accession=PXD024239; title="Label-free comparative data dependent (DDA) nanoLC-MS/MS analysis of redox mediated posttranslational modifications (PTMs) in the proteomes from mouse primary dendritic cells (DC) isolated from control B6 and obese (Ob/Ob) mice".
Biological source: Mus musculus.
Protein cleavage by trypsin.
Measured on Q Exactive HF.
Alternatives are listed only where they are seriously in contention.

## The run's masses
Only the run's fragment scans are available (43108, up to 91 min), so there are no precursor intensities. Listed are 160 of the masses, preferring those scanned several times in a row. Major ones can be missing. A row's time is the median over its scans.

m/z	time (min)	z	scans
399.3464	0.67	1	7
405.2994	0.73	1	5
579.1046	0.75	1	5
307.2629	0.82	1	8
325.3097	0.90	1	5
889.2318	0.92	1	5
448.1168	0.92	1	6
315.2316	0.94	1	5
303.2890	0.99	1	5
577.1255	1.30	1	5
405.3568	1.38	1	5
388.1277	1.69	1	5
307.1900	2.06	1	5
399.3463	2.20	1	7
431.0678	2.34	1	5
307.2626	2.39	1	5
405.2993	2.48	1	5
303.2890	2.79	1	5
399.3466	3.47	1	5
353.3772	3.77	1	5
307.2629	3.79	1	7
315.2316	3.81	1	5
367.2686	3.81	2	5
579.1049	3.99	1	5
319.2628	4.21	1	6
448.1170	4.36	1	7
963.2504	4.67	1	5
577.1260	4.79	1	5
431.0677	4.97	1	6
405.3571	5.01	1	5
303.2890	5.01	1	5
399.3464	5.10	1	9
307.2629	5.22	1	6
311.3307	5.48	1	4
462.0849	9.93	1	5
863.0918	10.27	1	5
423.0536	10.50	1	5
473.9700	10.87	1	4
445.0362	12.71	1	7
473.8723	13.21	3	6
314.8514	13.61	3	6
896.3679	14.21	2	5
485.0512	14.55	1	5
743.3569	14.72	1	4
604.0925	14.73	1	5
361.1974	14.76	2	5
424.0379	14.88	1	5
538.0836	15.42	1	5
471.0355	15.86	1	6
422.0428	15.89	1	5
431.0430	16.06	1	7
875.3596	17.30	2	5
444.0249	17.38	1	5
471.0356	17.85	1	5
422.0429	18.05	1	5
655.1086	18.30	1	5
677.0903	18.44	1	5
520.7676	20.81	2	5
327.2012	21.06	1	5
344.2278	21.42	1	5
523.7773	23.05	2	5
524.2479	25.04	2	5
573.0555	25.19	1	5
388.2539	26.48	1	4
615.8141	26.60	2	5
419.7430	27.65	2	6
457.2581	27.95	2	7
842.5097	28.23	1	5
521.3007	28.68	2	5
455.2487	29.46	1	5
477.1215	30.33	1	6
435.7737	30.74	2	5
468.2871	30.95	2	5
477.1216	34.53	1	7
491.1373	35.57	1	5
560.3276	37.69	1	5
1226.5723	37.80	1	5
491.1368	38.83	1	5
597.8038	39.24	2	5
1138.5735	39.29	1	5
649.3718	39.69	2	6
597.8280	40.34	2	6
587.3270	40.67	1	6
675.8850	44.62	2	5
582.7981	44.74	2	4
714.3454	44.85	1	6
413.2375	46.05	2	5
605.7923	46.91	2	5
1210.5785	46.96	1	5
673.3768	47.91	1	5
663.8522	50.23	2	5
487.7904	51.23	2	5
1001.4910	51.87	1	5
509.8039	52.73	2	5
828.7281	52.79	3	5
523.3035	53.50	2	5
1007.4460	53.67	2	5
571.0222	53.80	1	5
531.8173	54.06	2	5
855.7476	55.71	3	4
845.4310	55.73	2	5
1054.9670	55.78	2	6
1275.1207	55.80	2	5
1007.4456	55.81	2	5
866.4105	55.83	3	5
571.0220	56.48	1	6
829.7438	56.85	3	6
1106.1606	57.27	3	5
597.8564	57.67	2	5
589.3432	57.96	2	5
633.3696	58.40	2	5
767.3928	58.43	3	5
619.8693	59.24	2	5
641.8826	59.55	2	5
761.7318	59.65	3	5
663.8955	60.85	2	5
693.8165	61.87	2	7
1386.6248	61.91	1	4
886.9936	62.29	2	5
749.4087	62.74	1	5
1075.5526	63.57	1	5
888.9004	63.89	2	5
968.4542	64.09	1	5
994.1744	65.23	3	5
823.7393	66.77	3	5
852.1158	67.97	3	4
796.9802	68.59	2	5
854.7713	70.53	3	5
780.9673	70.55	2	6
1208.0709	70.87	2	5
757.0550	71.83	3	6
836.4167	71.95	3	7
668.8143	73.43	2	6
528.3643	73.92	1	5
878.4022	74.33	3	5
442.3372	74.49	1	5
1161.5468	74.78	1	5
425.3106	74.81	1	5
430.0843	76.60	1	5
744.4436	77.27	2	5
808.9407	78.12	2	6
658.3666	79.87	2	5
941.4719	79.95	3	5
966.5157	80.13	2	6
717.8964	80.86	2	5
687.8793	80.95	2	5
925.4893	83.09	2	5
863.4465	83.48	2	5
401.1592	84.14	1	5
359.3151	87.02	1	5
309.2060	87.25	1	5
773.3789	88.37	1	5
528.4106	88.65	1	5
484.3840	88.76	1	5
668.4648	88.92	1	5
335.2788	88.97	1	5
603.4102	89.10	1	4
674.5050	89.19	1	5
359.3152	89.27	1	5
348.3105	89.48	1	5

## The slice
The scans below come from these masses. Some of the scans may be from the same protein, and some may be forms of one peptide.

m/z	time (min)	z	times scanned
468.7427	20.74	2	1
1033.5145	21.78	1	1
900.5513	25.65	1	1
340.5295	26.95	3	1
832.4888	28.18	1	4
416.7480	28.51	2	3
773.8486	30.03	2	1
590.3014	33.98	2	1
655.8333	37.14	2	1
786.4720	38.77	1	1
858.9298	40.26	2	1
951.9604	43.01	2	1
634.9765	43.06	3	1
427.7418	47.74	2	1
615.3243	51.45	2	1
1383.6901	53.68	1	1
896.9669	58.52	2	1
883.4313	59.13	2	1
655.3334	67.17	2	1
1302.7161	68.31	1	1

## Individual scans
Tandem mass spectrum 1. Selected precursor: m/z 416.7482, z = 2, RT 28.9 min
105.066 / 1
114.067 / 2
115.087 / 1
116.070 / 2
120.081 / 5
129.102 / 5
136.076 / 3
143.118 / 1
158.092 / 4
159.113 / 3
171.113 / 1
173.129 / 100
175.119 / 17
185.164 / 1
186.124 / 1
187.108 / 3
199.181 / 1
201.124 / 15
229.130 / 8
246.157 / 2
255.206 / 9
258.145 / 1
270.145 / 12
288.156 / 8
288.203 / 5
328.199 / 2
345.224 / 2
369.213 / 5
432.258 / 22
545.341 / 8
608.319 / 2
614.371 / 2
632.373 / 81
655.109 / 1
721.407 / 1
Ion assignments:
175.12  y1
246.16  y2
345.22  y3
432.26  y4
545.34  y5
632.37  y6
201.12  b2
288.16  b3
158.09  y1-17
229.13  y2-17
328.20  y3-17
270.15  b3-18
173.13  a2
143.12  int. VA-28
159.11  int. SV-28
171.11  int. VA
187.11  int. SV
258.15  int. SVA
Likeliest peptide: SISISVAR
Chance of being right: 0.99
Source protein: Keratin, type II cytoskeletal 1 (KRT1, P04264, Homo sapiens) (or a close relative), a common contaminant

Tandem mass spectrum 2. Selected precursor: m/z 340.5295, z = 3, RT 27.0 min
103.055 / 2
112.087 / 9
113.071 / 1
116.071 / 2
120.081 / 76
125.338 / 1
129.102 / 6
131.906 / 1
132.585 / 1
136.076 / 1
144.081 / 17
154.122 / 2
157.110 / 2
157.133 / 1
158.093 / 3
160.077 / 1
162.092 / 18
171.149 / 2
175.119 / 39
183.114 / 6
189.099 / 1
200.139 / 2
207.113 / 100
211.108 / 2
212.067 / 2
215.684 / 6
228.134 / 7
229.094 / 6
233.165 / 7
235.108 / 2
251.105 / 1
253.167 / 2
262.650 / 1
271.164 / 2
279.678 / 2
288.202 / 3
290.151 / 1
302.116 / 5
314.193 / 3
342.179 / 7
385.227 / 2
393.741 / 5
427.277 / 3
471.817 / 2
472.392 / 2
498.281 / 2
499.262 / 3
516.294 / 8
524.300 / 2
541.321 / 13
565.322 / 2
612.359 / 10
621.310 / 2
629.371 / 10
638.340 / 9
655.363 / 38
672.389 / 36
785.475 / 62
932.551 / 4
Ion assignments:
175.12  y1
279.68  y4^2
672.39  y5
785.48  y6
932.55  y7
235.11  b2
157.11  y1-18
158.09  y1-17
314.19  y2-17
427.28  y3-17
541.32  y4-17
271.16  y4-17^2
655.36  y5-17
207.11  a2
200.14  int. IN-28
228.13  int. IN
229.09  int. NN
342.18  int. INN
498.28  int. NNLR
112.09  imm R-17
120.08  imm F
Likeliest peptide: SFINNLRR
Chance of being right: 0.99
Source protein: Keratin, type II cytoskeletal 1 (KRT1, P04264, Homo sapiens) (or a close relative), a common contaminant

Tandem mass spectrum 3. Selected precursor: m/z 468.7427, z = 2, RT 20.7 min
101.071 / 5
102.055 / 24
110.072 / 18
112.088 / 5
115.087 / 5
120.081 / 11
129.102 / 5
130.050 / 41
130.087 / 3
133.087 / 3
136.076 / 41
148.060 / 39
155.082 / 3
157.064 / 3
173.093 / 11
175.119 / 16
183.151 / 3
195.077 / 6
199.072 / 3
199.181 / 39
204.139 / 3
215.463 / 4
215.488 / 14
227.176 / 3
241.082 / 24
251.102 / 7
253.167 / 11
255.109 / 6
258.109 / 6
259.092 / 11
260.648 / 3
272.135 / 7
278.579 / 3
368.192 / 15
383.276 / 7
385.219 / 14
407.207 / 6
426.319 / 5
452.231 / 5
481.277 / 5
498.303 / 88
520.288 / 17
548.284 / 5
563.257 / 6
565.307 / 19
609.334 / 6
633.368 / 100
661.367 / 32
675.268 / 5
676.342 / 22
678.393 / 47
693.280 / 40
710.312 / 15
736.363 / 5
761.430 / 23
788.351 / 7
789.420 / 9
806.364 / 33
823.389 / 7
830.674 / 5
Ion assignments:
148.06  y1
710.31  y5
823.39  y6
227.18  b2
383.28  b3
498.30  b4
661.37  b5
789.42  b6
130.05  y1-18
258.11  y2-18
259.09  y2-17
693.28  y5-17
806.36  y6-17
481.28  b4-17
199.18  a2
633.37  a5
761.43  a6
272.14  int. RD
385.22  int. LRD
548.28  int. LRDY
563.26  int. RDYQ
101.07  imm Q
102.06  imm E
112.09  imm R-17
136.08  imm Y
Likeliest peptide: LLRDYQE
Chance of being right: 0.99
Source protein: Keratin, type II cytoskeletal 1 (KRT1, P04264, Homo sapiens) (or a close relative), a common contaminant

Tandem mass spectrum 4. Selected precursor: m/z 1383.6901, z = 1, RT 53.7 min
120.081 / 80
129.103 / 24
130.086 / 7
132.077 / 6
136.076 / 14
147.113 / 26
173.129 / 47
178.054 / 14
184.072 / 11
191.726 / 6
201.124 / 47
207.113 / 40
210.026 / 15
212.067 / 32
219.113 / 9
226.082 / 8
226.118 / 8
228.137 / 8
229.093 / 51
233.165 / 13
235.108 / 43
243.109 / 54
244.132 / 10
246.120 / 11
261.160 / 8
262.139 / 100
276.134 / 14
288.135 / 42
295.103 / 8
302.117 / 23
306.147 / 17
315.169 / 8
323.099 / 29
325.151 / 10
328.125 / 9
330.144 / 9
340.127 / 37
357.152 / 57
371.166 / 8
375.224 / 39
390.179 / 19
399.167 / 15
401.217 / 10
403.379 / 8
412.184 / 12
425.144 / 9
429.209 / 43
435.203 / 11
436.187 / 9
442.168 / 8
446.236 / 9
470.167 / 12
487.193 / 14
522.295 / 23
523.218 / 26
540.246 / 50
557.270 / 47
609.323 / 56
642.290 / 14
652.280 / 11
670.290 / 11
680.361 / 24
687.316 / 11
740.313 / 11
Ion assignments:
147.11  y1
262.14  y2
375.22  y3
522.30  y4
609.32  y5
680.36  y6
201.12  b2
315.17  b3
429.21  b4
557.27  b5
129.10  y1-18
687.32  b6-17
173.13  a2
401.22  a4
288.14  int. FAS-18
306.15  int. FAS
357.15  int. NNQ
390.18  int. NQF
120.08  imm F
Likeliest peptide: SLNNQFASFIDK
Chance of being right: 0.99
Source protein: Keratin, type II cytoskeletal 1 (KRT1, P04264, Homo sapiens) (or a close relative), a common contaminant

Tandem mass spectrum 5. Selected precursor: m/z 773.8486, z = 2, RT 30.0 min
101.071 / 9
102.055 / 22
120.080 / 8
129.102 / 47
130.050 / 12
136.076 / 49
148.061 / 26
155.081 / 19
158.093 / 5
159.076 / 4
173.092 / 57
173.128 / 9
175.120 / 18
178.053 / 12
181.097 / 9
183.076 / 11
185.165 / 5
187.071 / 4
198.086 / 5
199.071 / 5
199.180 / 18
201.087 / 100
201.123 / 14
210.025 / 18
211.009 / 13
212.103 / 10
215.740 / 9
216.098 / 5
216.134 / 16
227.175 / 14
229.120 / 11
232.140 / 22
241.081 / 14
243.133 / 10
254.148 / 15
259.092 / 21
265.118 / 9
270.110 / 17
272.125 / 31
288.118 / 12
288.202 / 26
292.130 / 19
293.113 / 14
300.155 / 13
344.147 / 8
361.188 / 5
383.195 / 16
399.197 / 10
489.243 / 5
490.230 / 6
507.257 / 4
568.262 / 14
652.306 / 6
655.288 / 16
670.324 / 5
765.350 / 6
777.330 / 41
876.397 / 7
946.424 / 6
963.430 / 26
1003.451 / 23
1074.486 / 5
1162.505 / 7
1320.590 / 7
Ion assignments:
148.06  y1
568.26  y4
655.29  y5
946.42  y7
201.09  b2
272.13  b3
130.05  y1-18
259.09  y2-18
183.08  b2-18
173.09  a2
270.11  int. AES-18
288.12  int. AES
507.26  int. YQSK
101.07  imm Q
102.06  imm E
136.08  imm Y
Likeliest peptide: AEAESLYQSKYEE
Chance of being right: 0.99
Source protein: Keratin, type II cytoskeletal 1 (KRT1, P04264, Homo sapiens) (or a close relative), a common contaminant

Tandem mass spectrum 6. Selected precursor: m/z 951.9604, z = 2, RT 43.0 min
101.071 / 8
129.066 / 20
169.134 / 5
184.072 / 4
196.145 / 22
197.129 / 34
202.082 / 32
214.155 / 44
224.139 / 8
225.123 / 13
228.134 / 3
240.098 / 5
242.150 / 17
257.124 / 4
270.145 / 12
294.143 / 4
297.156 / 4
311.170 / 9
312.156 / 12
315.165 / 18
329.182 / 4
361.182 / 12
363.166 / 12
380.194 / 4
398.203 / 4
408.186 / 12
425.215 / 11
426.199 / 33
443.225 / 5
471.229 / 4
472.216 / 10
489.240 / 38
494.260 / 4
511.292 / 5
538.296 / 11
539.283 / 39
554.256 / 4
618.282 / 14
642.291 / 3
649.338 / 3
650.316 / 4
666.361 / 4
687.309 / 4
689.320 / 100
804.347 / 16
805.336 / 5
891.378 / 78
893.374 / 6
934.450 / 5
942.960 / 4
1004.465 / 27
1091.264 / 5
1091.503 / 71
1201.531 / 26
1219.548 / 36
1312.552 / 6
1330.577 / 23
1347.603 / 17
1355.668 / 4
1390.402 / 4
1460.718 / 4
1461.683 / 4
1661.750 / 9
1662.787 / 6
Ion assignments:
361.18  y3
489.24  y4
618.28  y5
689.32  y6
804.35  y7
891.38  y8
1004.47  y9
1091.50  y10
1219.55  y11
1347.60  y12
1661.75  y15
242.15  b2
329.18  b3
443.23  b4
471.23  y4-18
472.22  y4-17
1201.53  y11-18
1330.58  y12-17
224.14  b2-18
225.12  b2-17
311.17  b3-18
312.16  b3-17
425.22  b4-18
426.20  b4-17
538.30  b5-18
539.28  b5-17
666.36  b6-18
101.07  a1
214.16  a2
942.96  precursor-18^2
184.07  int. SN-18
202.08  int. SN
228.13  int. NL
257.12  int. QQ
297.16  int. ISN-18
315.17  int. ISN
Likeliest peptide: QISNLQQSISDAEQRGE
Chance of being right: 0.99
Source protein: Keratin, type II cytoskeletal 1 (KRT1, P04264, Homo sapiens) (or a close relative), a common contaminant

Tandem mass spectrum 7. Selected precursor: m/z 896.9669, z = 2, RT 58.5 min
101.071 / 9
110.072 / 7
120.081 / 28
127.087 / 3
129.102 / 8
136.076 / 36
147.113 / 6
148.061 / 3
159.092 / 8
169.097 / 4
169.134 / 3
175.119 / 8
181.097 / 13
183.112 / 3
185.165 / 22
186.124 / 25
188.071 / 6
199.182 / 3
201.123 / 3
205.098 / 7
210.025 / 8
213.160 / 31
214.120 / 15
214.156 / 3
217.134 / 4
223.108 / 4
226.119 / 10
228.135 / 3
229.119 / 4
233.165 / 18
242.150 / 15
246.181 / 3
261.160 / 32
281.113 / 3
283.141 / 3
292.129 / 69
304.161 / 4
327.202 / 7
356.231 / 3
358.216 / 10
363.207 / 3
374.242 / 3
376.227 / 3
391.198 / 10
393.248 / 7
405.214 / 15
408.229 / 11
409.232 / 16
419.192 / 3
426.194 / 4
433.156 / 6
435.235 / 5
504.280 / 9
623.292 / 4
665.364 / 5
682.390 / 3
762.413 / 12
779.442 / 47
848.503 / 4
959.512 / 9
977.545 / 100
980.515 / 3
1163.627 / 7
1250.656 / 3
Ion assignments:
148.06  y1
304.16  y2
682.39  y6
779.44  y7
977.55  y9
1163.63  y10
1250.66  y11
214.12  b2
327.20  b3
665.36  y6-17
762.41  y7-17
186.12  a2
363.21  int. PPPA
159.09  imm W
Likeliest peptide: NVLDTSWPTPPPALRE
Chance of being right: 0.99
Source protein: Unconventional myosin-Ic (Myo1c, Q9WTI7)

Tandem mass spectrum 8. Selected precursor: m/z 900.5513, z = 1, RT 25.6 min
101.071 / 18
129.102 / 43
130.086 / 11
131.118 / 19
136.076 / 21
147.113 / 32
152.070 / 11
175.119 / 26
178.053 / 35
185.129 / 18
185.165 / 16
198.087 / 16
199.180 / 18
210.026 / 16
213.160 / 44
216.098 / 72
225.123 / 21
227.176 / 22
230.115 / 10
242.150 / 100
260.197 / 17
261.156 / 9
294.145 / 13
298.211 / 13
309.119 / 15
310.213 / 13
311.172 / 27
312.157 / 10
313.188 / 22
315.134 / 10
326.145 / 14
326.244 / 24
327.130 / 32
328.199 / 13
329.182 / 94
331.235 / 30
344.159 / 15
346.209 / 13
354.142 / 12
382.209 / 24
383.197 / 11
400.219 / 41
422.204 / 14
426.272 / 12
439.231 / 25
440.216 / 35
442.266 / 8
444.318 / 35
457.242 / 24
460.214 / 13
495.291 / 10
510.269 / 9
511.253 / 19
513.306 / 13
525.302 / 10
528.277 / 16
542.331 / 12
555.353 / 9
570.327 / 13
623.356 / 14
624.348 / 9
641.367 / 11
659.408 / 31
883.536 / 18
Ion assignments:
147.11  y1
260.20  y2
331.24  y3
444.32  y4
216.10  b2
344.16  b3
457.24  b4
570.33  b5
641.37  b6
129.10  y1-18
439.23  b4-18
440.22  b4-17
623.36  b6-18
101.07  a1
542.33  a5
298.21  int. LLA
311.17  int. SQL-18
329.18  int. SQL
426.27  int. QLLA
442.27  int. SQLL
Likeliest peptide: QSQLLALK
Chance of being right: 0.99
Source protein: CDK5 regulatory subunit-associated protein 3 (Cdk5rap3, Q99LM2)

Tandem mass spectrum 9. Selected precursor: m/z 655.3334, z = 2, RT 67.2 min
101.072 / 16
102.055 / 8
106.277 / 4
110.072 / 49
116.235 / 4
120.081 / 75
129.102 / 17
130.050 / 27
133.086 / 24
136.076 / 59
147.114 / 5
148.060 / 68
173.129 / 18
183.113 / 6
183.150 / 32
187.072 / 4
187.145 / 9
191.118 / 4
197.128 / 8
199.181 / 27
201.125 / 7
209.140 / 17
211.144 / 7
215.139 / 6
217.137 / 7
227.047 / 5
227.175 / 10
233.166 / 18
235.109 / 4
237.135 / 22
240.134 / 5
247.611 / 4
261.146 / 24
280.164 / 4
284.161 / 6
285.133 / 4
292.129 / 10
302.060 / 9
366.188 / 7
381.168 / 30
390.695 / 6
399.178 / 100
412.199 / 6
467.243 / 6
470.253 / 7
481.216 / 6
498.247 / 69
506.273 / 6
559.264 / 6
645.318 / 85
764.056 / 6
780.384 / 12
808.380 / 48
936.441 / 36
Ion assignments:
148.06  y1
261.15  y2
399.18  b3
498.25  b4
645.32  b5
808.38  b6
936.44  b7
130.05  y1-18
381.17  b3-18
481.22  b4-17
470.25  a4
780.38  a6
199.18  int. LL-28
209.14  int. HV-28
227.18  int. LL
237.14  int. HV
285.13  int. FH
292.13  int. YQ
101.07  imm Q
102.06  imm E
110.07  imm H
120.08  imm F
136.08  imm Y
Likeliest peptide: NFHVFYQLLE
Chance of being right: 0.99
Source protein: Unconventional myosin-Ic (Myo1c, Q9WTI7)

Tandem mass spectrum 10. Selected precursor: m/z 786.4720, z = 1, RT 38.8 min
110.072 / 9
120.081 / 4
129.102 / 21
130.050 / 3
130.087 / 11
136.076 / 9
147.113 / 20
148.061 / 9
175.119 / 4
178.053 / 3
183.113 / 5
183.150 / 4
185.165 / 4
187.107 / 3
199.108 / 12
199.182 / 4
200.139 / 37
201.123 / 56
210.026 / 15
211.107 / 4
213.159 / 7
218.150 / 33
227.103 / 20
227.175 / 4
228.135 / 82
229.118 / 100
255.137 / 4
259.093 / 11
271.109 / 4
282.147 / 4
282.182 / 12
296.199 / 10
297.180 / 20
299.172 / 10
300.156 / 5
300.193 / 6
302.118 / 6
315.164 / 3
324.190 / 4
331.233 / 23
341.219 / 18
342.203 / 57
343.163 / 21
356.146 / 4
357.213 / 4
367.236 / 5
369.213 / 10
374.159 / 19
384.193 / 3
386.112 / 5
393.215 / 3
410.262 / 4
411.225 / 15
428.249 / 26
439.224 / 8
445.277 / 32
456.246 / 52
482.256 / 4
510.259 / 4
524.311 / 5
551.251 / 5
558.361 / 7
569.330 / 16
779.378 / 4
Ion assignments:
147.11  y1
218.15  y2
331.23  y3
445.28  y4
558.36  y5
229.12  b2
342.20  b3
456.25  b4
569.33  b5
129.10  y1-18
200.14  y2-18
428.25  y4-17
439.22  b4-17
201.12  a2
199.18  int. LI-28
227.18  int. LI
228.14  int. IN
299.17  int. NLA
341.22  int. LIN
Likeliest peptide: DLINLAK
Chance of being right: 0.98
Source protein: rRNA 2'-O-methyltransferase fibrillarin (Fbl, P35550)

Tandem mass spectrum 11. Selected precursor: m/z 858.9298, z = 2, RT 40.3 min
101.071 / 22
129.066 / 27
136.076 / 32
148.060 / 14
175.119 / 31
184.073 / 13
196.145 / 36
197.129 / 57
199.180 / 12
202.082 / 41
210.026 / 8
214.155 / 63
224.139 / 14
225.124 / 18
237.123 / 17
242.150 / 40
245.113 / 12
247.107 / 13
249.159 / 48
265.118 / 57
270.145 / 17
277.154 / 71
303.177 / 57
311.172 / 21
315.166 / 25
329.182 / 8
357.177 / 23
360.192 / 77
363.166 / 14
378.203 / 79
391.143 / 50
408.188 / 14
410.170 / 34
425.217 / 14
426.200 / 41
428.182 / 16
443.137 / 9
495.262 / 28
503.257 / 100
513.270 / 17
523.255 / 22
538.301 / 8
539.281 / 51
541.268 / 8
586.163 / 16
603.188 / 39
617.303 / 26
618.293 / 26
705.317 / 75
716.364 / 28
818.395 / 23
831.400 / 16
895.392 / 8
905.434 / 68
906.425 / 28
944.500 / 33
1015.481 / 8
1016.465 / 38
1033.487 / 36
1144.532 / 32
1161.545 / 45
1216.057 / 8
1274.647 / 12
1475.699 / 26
Against scan 6, this peptide measures about 186.06 Da lighter. The peaks in common include scan 6's b2 and b3. Moved by the same mass: scan 6's y3 to 175.12 (y1 here), y4 to 303.18 (y2 here), y6 to 503.26 (y4 here), y7 to 618.29 (y5 here), y8 to 705.32 (y6 here).
Ion assignments:
175.12  y1
303.18  y2
503.26  y4
618.29  y5
705.32  y6
818.40  y7
905.43  y8
1033.49  y9
1161.55  y10
1274.65  y11
1475.70  y13
242.15  b2
329.18  b3
1015.48  y9-18
1016.47  y9-17
1144.53  y10-17
224.14  b2-18
225.12  b2-17
311.17  b3-18
425.22  b4-18
426.20  b4-17
538.30  b5-18
539.28  b5-17
101.07  a1
214.16  a2
184.07  int. SN-18
202.08  int. SN
315.17  int. ISN
Likeliest peptide: QISNLQQSISDAEQR
Chance of being right: 0.99
Source protein: Keratin, type II cytoskeletal 1 (KRT1, P04264, Homo sapiens) (or a close relative), a common contaminant

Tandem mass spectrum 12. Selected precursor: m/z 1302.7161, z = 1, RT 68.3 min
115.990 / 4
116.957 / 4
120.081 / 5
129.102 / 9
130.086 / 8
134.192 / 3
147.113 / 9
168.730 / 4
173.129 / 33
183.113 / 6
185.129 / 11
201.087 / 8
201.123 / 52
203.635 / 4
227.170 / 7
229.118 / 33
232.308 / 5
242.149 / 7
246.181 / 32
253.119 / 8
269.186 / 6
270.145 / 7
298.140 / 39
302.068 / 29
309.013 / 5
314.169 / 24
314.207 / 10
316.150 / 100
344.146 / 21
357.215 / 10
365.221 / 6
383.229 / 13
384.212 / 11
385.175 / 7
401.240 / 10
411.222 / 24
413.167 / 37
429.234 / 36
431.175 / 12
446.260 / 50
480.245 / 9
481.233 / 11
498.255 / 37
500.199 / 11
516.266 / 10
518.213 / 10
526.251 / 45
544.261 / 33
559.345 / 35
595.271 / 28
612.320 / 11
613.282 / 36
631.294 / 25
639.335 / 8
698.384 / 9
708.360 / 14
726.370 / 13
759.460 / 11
Ion assignments:
147.11  y1
246.18  y2
446.26  y4
559.35  y5
759.46  y7
201.12  b2
316.15  b3
429.23  b4
544.26  b5
631.29  b6
129.10  y1-18
357.22  y3-18
613.28  b6-18
726.37  b7-18
173.13  a2
401.24  a4
516.27  a5
185.13  int. IA
201.09  int. AE
229.12  int. LD
314.17  int. IAE
314.21  int. SII
344.15  int. DLD
431.18  int. DLDS
Likeliest peptide: SLDLDSIIAEVK
Chance of being right: 0.99
Source protein: Keratin, type II cytoskeletal 1 (KRT1, P04264, Homo sapiens) (or a close relative), a common contaminant

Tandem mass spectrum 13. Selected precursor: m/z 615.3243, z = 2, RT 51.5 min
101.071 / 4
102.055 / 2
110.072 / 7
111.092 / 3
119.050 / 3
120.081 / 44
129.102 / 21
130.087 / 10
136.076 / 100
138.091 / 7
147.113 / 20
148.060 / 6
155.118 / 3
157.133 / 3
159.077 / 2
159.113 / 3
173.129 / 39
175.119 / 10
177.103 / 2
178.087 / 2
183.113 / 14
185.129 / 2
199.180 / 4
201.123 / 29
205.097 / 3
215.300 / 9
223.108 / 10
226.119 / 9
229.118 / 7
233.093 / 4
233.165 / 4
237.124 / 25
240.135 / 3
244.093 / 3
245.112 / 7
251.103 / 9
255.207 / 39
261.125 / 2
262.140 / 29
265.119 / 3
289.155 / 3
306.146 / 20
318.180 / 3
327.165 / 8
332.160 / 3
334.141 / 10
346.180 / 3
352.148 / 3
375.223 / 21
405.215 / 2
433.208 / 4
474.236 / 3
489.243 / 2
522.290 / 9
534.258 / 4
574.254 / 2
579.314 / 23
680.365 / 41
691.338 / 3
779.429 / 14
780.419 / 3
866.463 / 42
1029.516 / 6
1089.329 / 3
Ion assignments:
147.11  y1
262.14  y2
375.22  y3
522.29  y4
579.31  y5
680.37  y6
779.43  y7
866.46  y8
1029.52  y9
201.12  b2
129.10  y1-18
130.09  y1-17
245.11  y2-17
183.11  b2-18
346.18  b3-18
433.21  b4-18
173.13  a2
159.08  int. TG
177.10  int. GF-28
205.10  int. GF
223.11  int. YS-28
229.12  int. LD
233.09  int. YS-18
237.12  int. TY-28
251.10  int. YS
265.12  int. TY
306.15  int. TGF
318.18  int. GFL
334.14  int. TYS-18
352.15  int. TYS
405.22  int. VTGF
120.08  imm F
136.08  imm Y
Likeliest peptide: VTYSVTGFLDK
Chance of being right: 0.99
Source protein: Unconventional myosin-Ic (Myo1c, Q9WTI7)

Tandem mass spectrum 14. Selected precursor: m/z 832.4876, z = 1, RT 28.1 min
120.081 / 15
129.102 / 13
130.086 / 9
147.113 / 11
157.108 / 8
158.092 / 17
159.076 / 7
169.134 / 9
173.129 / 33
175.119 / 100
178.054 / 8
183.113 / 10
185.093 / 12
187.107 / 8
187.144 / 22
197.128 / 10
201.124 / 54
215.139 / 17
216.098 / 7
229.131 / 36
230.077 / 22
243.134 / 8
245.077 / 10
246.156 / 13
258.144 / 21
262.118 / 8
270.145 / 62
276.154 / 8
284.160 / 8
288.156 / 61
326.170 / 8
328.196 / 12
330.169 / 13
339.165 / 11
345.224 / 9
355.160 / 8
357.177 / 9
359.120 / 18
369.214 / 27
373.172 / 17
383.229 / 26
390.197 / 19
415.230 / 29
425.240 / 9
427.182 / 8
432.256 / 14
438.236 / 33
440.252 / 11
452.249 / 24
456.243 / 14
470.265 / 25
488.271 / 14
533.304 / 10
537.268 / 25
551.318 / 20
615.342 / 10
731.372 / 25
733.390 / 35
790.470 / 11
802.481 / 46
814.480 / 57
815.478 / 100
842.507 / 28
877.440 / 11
Same neutral mass as scan 1, in a different charge state. Recurring here: scan 1's b2, b3, y1, y2, y3 and y4.
Ion assignments:
175.12  y1
246.16  y2
345.22  y3
432.26  y4
201.12  b2
288.16  b3
488.27  b5
157.11  y1-18
415.23  y4-17
615.34  y6-17
383.23  b4-18
470.27  b5-18
173.13  a2
814.48  precursor-18
187.11  int. SV
258.14  int. SVA
Likeliest peptide: SISISVAR
Chance of being right: 0.99
Source protein: Keratin, type II cytoskeletal 1 (KRT1, P04264, Homo sapiens) (or a close relative), a common contaminant

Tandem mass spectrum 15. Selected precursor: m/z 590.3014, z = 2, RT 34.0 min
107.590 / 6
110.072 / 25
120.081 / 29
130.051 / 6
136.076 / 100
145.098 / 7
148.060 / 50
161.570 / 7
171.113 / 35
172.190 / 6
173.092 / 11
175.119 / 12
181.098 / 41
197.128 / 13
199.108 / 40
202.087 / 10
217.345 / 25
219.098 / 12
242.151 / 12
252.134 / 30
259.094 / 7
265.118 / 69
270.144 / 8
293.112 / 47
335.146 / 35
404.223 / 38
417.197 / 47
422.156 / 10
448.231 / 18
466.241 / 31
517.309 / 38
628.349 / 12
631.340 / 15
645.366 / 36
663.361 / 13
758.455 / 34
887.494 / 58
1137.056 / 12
Ion assignments:
175.12  y1
404.22  y4
517.31  y5
645.37  y6
758.46  y7
887.49  y8
293.11  b2
422.16  b3
628.35  y6-17
265.12  a2
145.10  int. TA-28
173.09  int. TA
242.15  int. LQ
259.09  int. EE
136.08  imm Y
Likeliest peptide: YEELQITAGR
Chance of being right: 0.90
Source protein: Keratin, type II cytoskeletal 1 (KRT1, P04264, Homo sapiens) (or a close relative), a common contaminant

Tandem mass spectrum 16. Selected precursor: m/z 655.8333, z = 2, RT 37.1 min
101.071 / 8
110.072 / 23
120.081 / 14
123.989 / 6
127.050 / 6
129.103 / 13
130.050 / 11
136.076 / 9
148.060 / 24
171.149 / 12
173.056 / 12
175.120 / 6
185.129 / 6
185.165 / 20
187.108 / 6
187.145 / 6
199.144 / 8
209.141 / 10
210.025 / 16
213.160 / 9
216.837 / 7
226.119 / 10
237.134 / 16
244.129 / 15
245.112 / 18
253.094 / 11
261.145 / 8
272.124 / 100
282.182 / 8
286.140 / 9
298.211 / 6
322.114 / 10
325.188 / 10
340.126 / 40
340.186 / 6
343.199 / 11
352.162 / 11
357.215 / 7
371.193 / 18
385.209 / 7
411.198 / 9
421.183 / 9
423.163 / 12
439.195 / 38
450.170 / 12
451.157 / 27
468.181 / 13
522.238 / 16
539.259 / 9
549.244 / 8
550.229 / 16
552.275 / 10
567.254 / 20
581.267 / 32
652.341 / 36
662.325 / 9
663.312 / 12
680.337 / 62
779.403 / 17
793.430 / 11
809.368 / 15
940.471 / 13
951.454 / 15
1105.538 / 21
Ion assignments:
148.06  y1
261.15  y2
940.47  y8
173.06  b2
272.12  b3
371.19  b4
951.45  b9
130.05  y1-18
244.13  a3
343.20  a4
322.11  int. SDH-18
340.13  int. SDH
352.16  int. DHV
439.20  int. SDHV
468.18  int. QSDH
101.07  imm Q
110.07  imm H
Likeliest peptide: GDVVLQSDHVIE
Chance of being right: 0.99
Source protein: Unconventional myosin-Ic (Myo1c, Q9WTI7)

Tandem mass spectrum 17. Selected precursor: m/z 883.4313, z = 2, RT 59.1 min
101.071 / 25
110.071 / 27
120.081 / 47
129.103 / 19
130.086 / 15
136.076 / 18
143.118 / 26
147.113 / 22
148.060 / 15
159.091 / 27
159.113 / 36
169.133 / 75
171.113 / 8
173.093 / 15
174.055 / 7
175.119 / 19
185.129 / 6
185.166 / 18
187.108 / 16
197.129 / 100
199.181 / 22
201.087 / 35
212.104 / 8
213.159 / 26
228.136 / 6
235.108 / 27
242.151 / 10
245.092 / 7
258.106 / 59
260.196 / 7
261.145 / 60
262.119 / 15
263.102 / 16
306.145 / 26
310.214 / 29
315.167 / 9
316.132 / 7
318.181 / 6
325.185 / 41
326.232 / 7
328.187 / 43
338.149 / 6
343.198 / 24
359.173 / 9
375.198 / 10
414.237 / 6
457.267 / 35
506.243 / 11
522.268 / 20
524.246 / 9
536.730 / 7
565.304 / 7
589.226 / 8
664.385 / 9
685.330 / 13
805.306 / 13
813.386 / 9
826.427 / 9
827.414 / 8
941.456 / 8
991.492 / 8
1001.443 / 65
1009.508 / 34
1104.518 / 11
Ion assignments:
147.11  y1
375.20  y3
522.27  y4
685.33  y5
813.39  y6
1009.51  y8
201.09  b2
258.11  b3
129.10  y1-18
130.09  y1-17
173.09  a2
242.15  int. GIA
325.19  int. PVQ
101.07  imm Q
120.08  imm F
136.08  imm Y
159.09  imm W
Likeliest peptide: AEGIAWEPVQYFNNK
Chance of being right: 0.99
Source protein: Unconventional myosin-Ic (Myo1c, Q9WTI7)

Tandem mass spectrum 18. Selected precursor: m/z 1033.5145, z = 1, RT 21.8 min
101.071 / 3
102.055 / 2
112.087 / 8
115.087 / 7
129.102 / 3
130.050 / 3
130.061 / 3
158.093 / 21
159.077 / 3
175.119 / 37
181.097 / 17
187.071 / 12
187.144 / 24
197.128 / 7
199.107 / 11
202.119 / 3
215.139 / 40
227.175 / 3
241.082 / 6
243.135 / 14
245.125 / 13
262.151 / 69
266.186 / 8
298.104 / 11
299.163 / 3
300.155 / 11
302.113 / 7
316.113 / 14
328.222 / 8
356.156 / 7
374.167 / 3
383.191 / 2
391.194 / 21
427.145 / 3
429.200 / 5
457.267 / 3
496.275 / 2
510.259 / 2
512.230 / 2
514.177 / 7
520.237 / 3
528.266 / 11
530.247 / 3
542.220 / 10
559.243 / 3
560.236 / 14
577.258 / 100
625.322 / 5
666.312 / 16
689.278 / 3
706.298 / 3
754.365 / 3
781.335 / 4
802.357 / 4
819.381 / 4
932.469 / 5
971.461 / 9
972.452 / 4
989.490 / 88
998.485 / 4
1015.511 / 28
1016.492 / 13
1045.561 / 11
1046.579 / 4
Ion assignments:
175.12  y1
262.15  y2
391.19  y3
520.24  y4
577.26  y5
706.30  y6
819.38  y7
932.47  y8
215.14  b2
328.22  b3
457.27  b4
559.24  y5-18
560.24  y5-17
689.28  y6-17
802.36  y7-17
496.28  b5-18
625.32  b6-18
754.37  b7-18
187.14  a2
1015.51  precursor-18
1016.49  precursor-17
159.08  int. EG-28
187.07  int. EG
227.18  int. LL
243.14  int. LE
298.10  int. EGE-18
300.16  int. LEG
316.11  int. EGE
429.20  int. LEGE
102.06  imm E
112.09  imm R-17
Likeliest peptide: TLLEGEESR
Chance of being right: 0.99
Source protein: Keratin, type II cytoskeletal 1 (KRT1, P04264, Homo sapiens) (or a close relative), a common contaminant

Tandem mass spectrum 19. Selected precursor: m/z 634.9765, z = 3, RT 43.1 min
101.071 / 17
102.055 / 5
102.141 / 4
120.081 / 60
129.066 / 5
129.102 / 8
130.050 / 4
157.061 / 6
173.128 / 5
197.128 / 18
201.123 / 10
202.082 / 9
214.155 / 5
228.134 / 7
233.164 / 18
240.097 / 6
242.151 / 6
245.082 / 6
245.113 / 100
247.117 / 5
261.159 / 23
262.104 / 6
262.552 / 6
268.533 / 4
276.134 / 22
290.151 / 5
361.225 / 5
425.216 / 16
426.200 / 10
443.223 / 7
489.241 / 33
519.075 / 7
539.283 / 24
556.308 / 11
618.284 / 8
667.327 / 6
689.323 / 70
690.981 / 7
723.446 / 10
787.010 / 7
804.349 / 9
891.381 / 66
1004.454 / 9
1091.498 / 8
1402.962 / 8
The same neutral mass as scan 6, in a different charge state and at about the same time. The peaks in common include scan 6's b4, y4, y5, y6, y7, y8, y9 and y10.
Ion assignments:
489.24  y4
618.28  y5
689.32  y6
804.35  y7
891.38  y8
1004.45  y9
1091.50  y10
242.15  b2
443.22  b4
556.31  b5
130.05  y1-18
425.22  b4-18
426.20  b4-17
539.28  b5-17
101.07  a1
214.16  a2
173.13  int. IS-28
201.12  int. IS
202.08  int. SN
228.13  int. NL
102.06  imm E
Likeliest peptide: QISNLQQSISDAEQRGE
Chance of being right: 0.99
Source protein: Keratin, type II cytoskeletal 1 (KRT1, P04264, Homo sapiens) (or a close relative), a common contaminant

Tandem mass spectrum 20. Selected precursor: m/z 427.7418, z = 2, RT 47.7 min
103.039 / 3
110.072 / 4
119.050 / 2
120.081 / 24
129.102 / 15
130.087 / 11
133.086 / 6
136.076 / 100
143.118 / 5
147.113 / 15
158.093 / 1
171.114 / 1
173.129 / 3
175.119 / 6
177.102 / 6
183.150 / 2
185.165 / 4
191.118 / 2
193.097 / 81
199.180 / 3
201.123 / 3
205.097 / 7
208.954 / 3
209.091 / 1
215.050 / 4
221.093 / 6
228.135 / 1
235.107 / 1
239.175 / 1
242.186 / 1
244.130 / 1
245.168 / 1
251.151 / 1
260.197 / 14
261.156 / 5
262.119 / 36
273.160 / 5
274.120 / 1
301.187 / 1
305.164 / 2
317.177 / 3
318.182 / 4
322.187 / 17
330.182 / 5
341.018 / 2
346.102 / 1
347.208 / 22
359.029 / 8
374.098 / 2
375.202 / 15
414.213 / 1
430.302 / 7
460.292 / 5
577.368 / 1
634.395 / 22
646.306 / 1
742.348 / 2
Ion assignments:
147.11  y1
260.20  y2
430.30  y4
577.37  y5
634.40  y6
221.09  b2
129.10  y1-18
130.09  y1-17
242.19  y2-18
193.10  a2
143.12  int. GL-28
171.11  int. GL
177.10  int. GF-28
205.10  int. GF
262.12  int. GFG
318.18  int. FGL
375.20  int. GFGL
120.08  imm F
136.08  imm Y
Likeliest peptide: GYGFGLIK
Chance of being right: 0.80
Source protein: Non-selective voltage-gated ion channel VDAC1 (Vdac1, Q60932), if the peptide is right

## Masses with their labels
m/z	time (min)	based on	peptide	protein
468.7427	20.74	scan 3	LLRDYQE	KRT1 of Homo sapiens (or a close relative), a contaminant
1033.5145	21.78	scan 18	TLLEGEESR	KRT1 of Homo sapiens (or a close relative), a contaminant
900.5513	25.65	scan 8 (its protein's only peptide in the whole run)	QSQLLALK	Cdk5rap3 (rests on one peptide)
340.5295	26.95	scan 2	SFINNLRR	KRT1 of Homo sapiens (or a close relative), a contaminant
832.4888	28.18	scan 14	SISISVAR	KRT1 of Homo sapiens (or a close relative), a contaminant
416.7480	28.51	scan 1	SISISVAR	KRT1 of Homo sapiens (or a close relative), a contaminant
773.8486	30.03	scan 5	AEAESLYQSKYEE	KRT1 of Homo sapiens (or a close relative), a contaminant
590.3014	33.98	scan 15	YEELQITAGR	KRT1 of Homo sapiens (or a close relative), a contaminant
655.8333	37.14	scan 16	GDVVLQSDHVIE	Myo1c
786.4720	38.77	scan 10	DLINLAK	Fbl
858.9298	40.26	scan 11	QISNLQQSISDAEQR	KRT1 of Homo sapiens (or a close relative), a contaminant
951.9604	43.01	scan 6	QISNLQQSISDAEQRGE	KRT1 of Homo sapiens (or a close relative), a contaminant
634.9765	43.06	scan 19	QISNLQQSISDAEQRGE	KRT1 of Homo sapiens (or a close relative), a contaminant
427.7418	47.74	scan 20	GYGFGLIK (uncertain)	Vdac1, if the peptide is right
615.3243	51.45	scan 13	VTYSVTGFLDK	Myo1c
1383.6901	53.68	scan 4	SLNNQFASFIDK	KRT1 of Homo sapiens (or a close relative), a contaminant
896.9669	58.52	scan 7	NVLDTSWPTPPPALRE	Myo1c
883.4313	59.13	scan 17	AEGIAWEPVQYFNNK	Myo1c
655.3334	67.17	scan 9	NFHVFYQLLE	Myo1c
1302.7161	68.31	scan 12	SLDLDSIIAEVK	KRT1 of Homo sapiens (or a close relative), a contaminant

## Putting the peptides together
- Scans 1, 2, 3, 4, 5, 6, 11, 12, 14, 15, 18 and 19: 10 peptides of Keratin, type II cytoskeletal 1 (KRT1, P04264, Homo sapiens), a common contaminant. These scans cover residues 75-82, 186-197, 233-240, 344-355, 367-386, 418-434, 461-467 and 484-492 of its 644 residues. 1 of the peptides could also come from a close relative.
- Scans 7, 9, 13, 16 and 17: 5 peptides of Unconventional myosin-Ic (Myo1c, Q9WTI7). These scans cover residues 236-245, 463-477, 551-561, 827-842 and 990-1001 of its 1063 residues.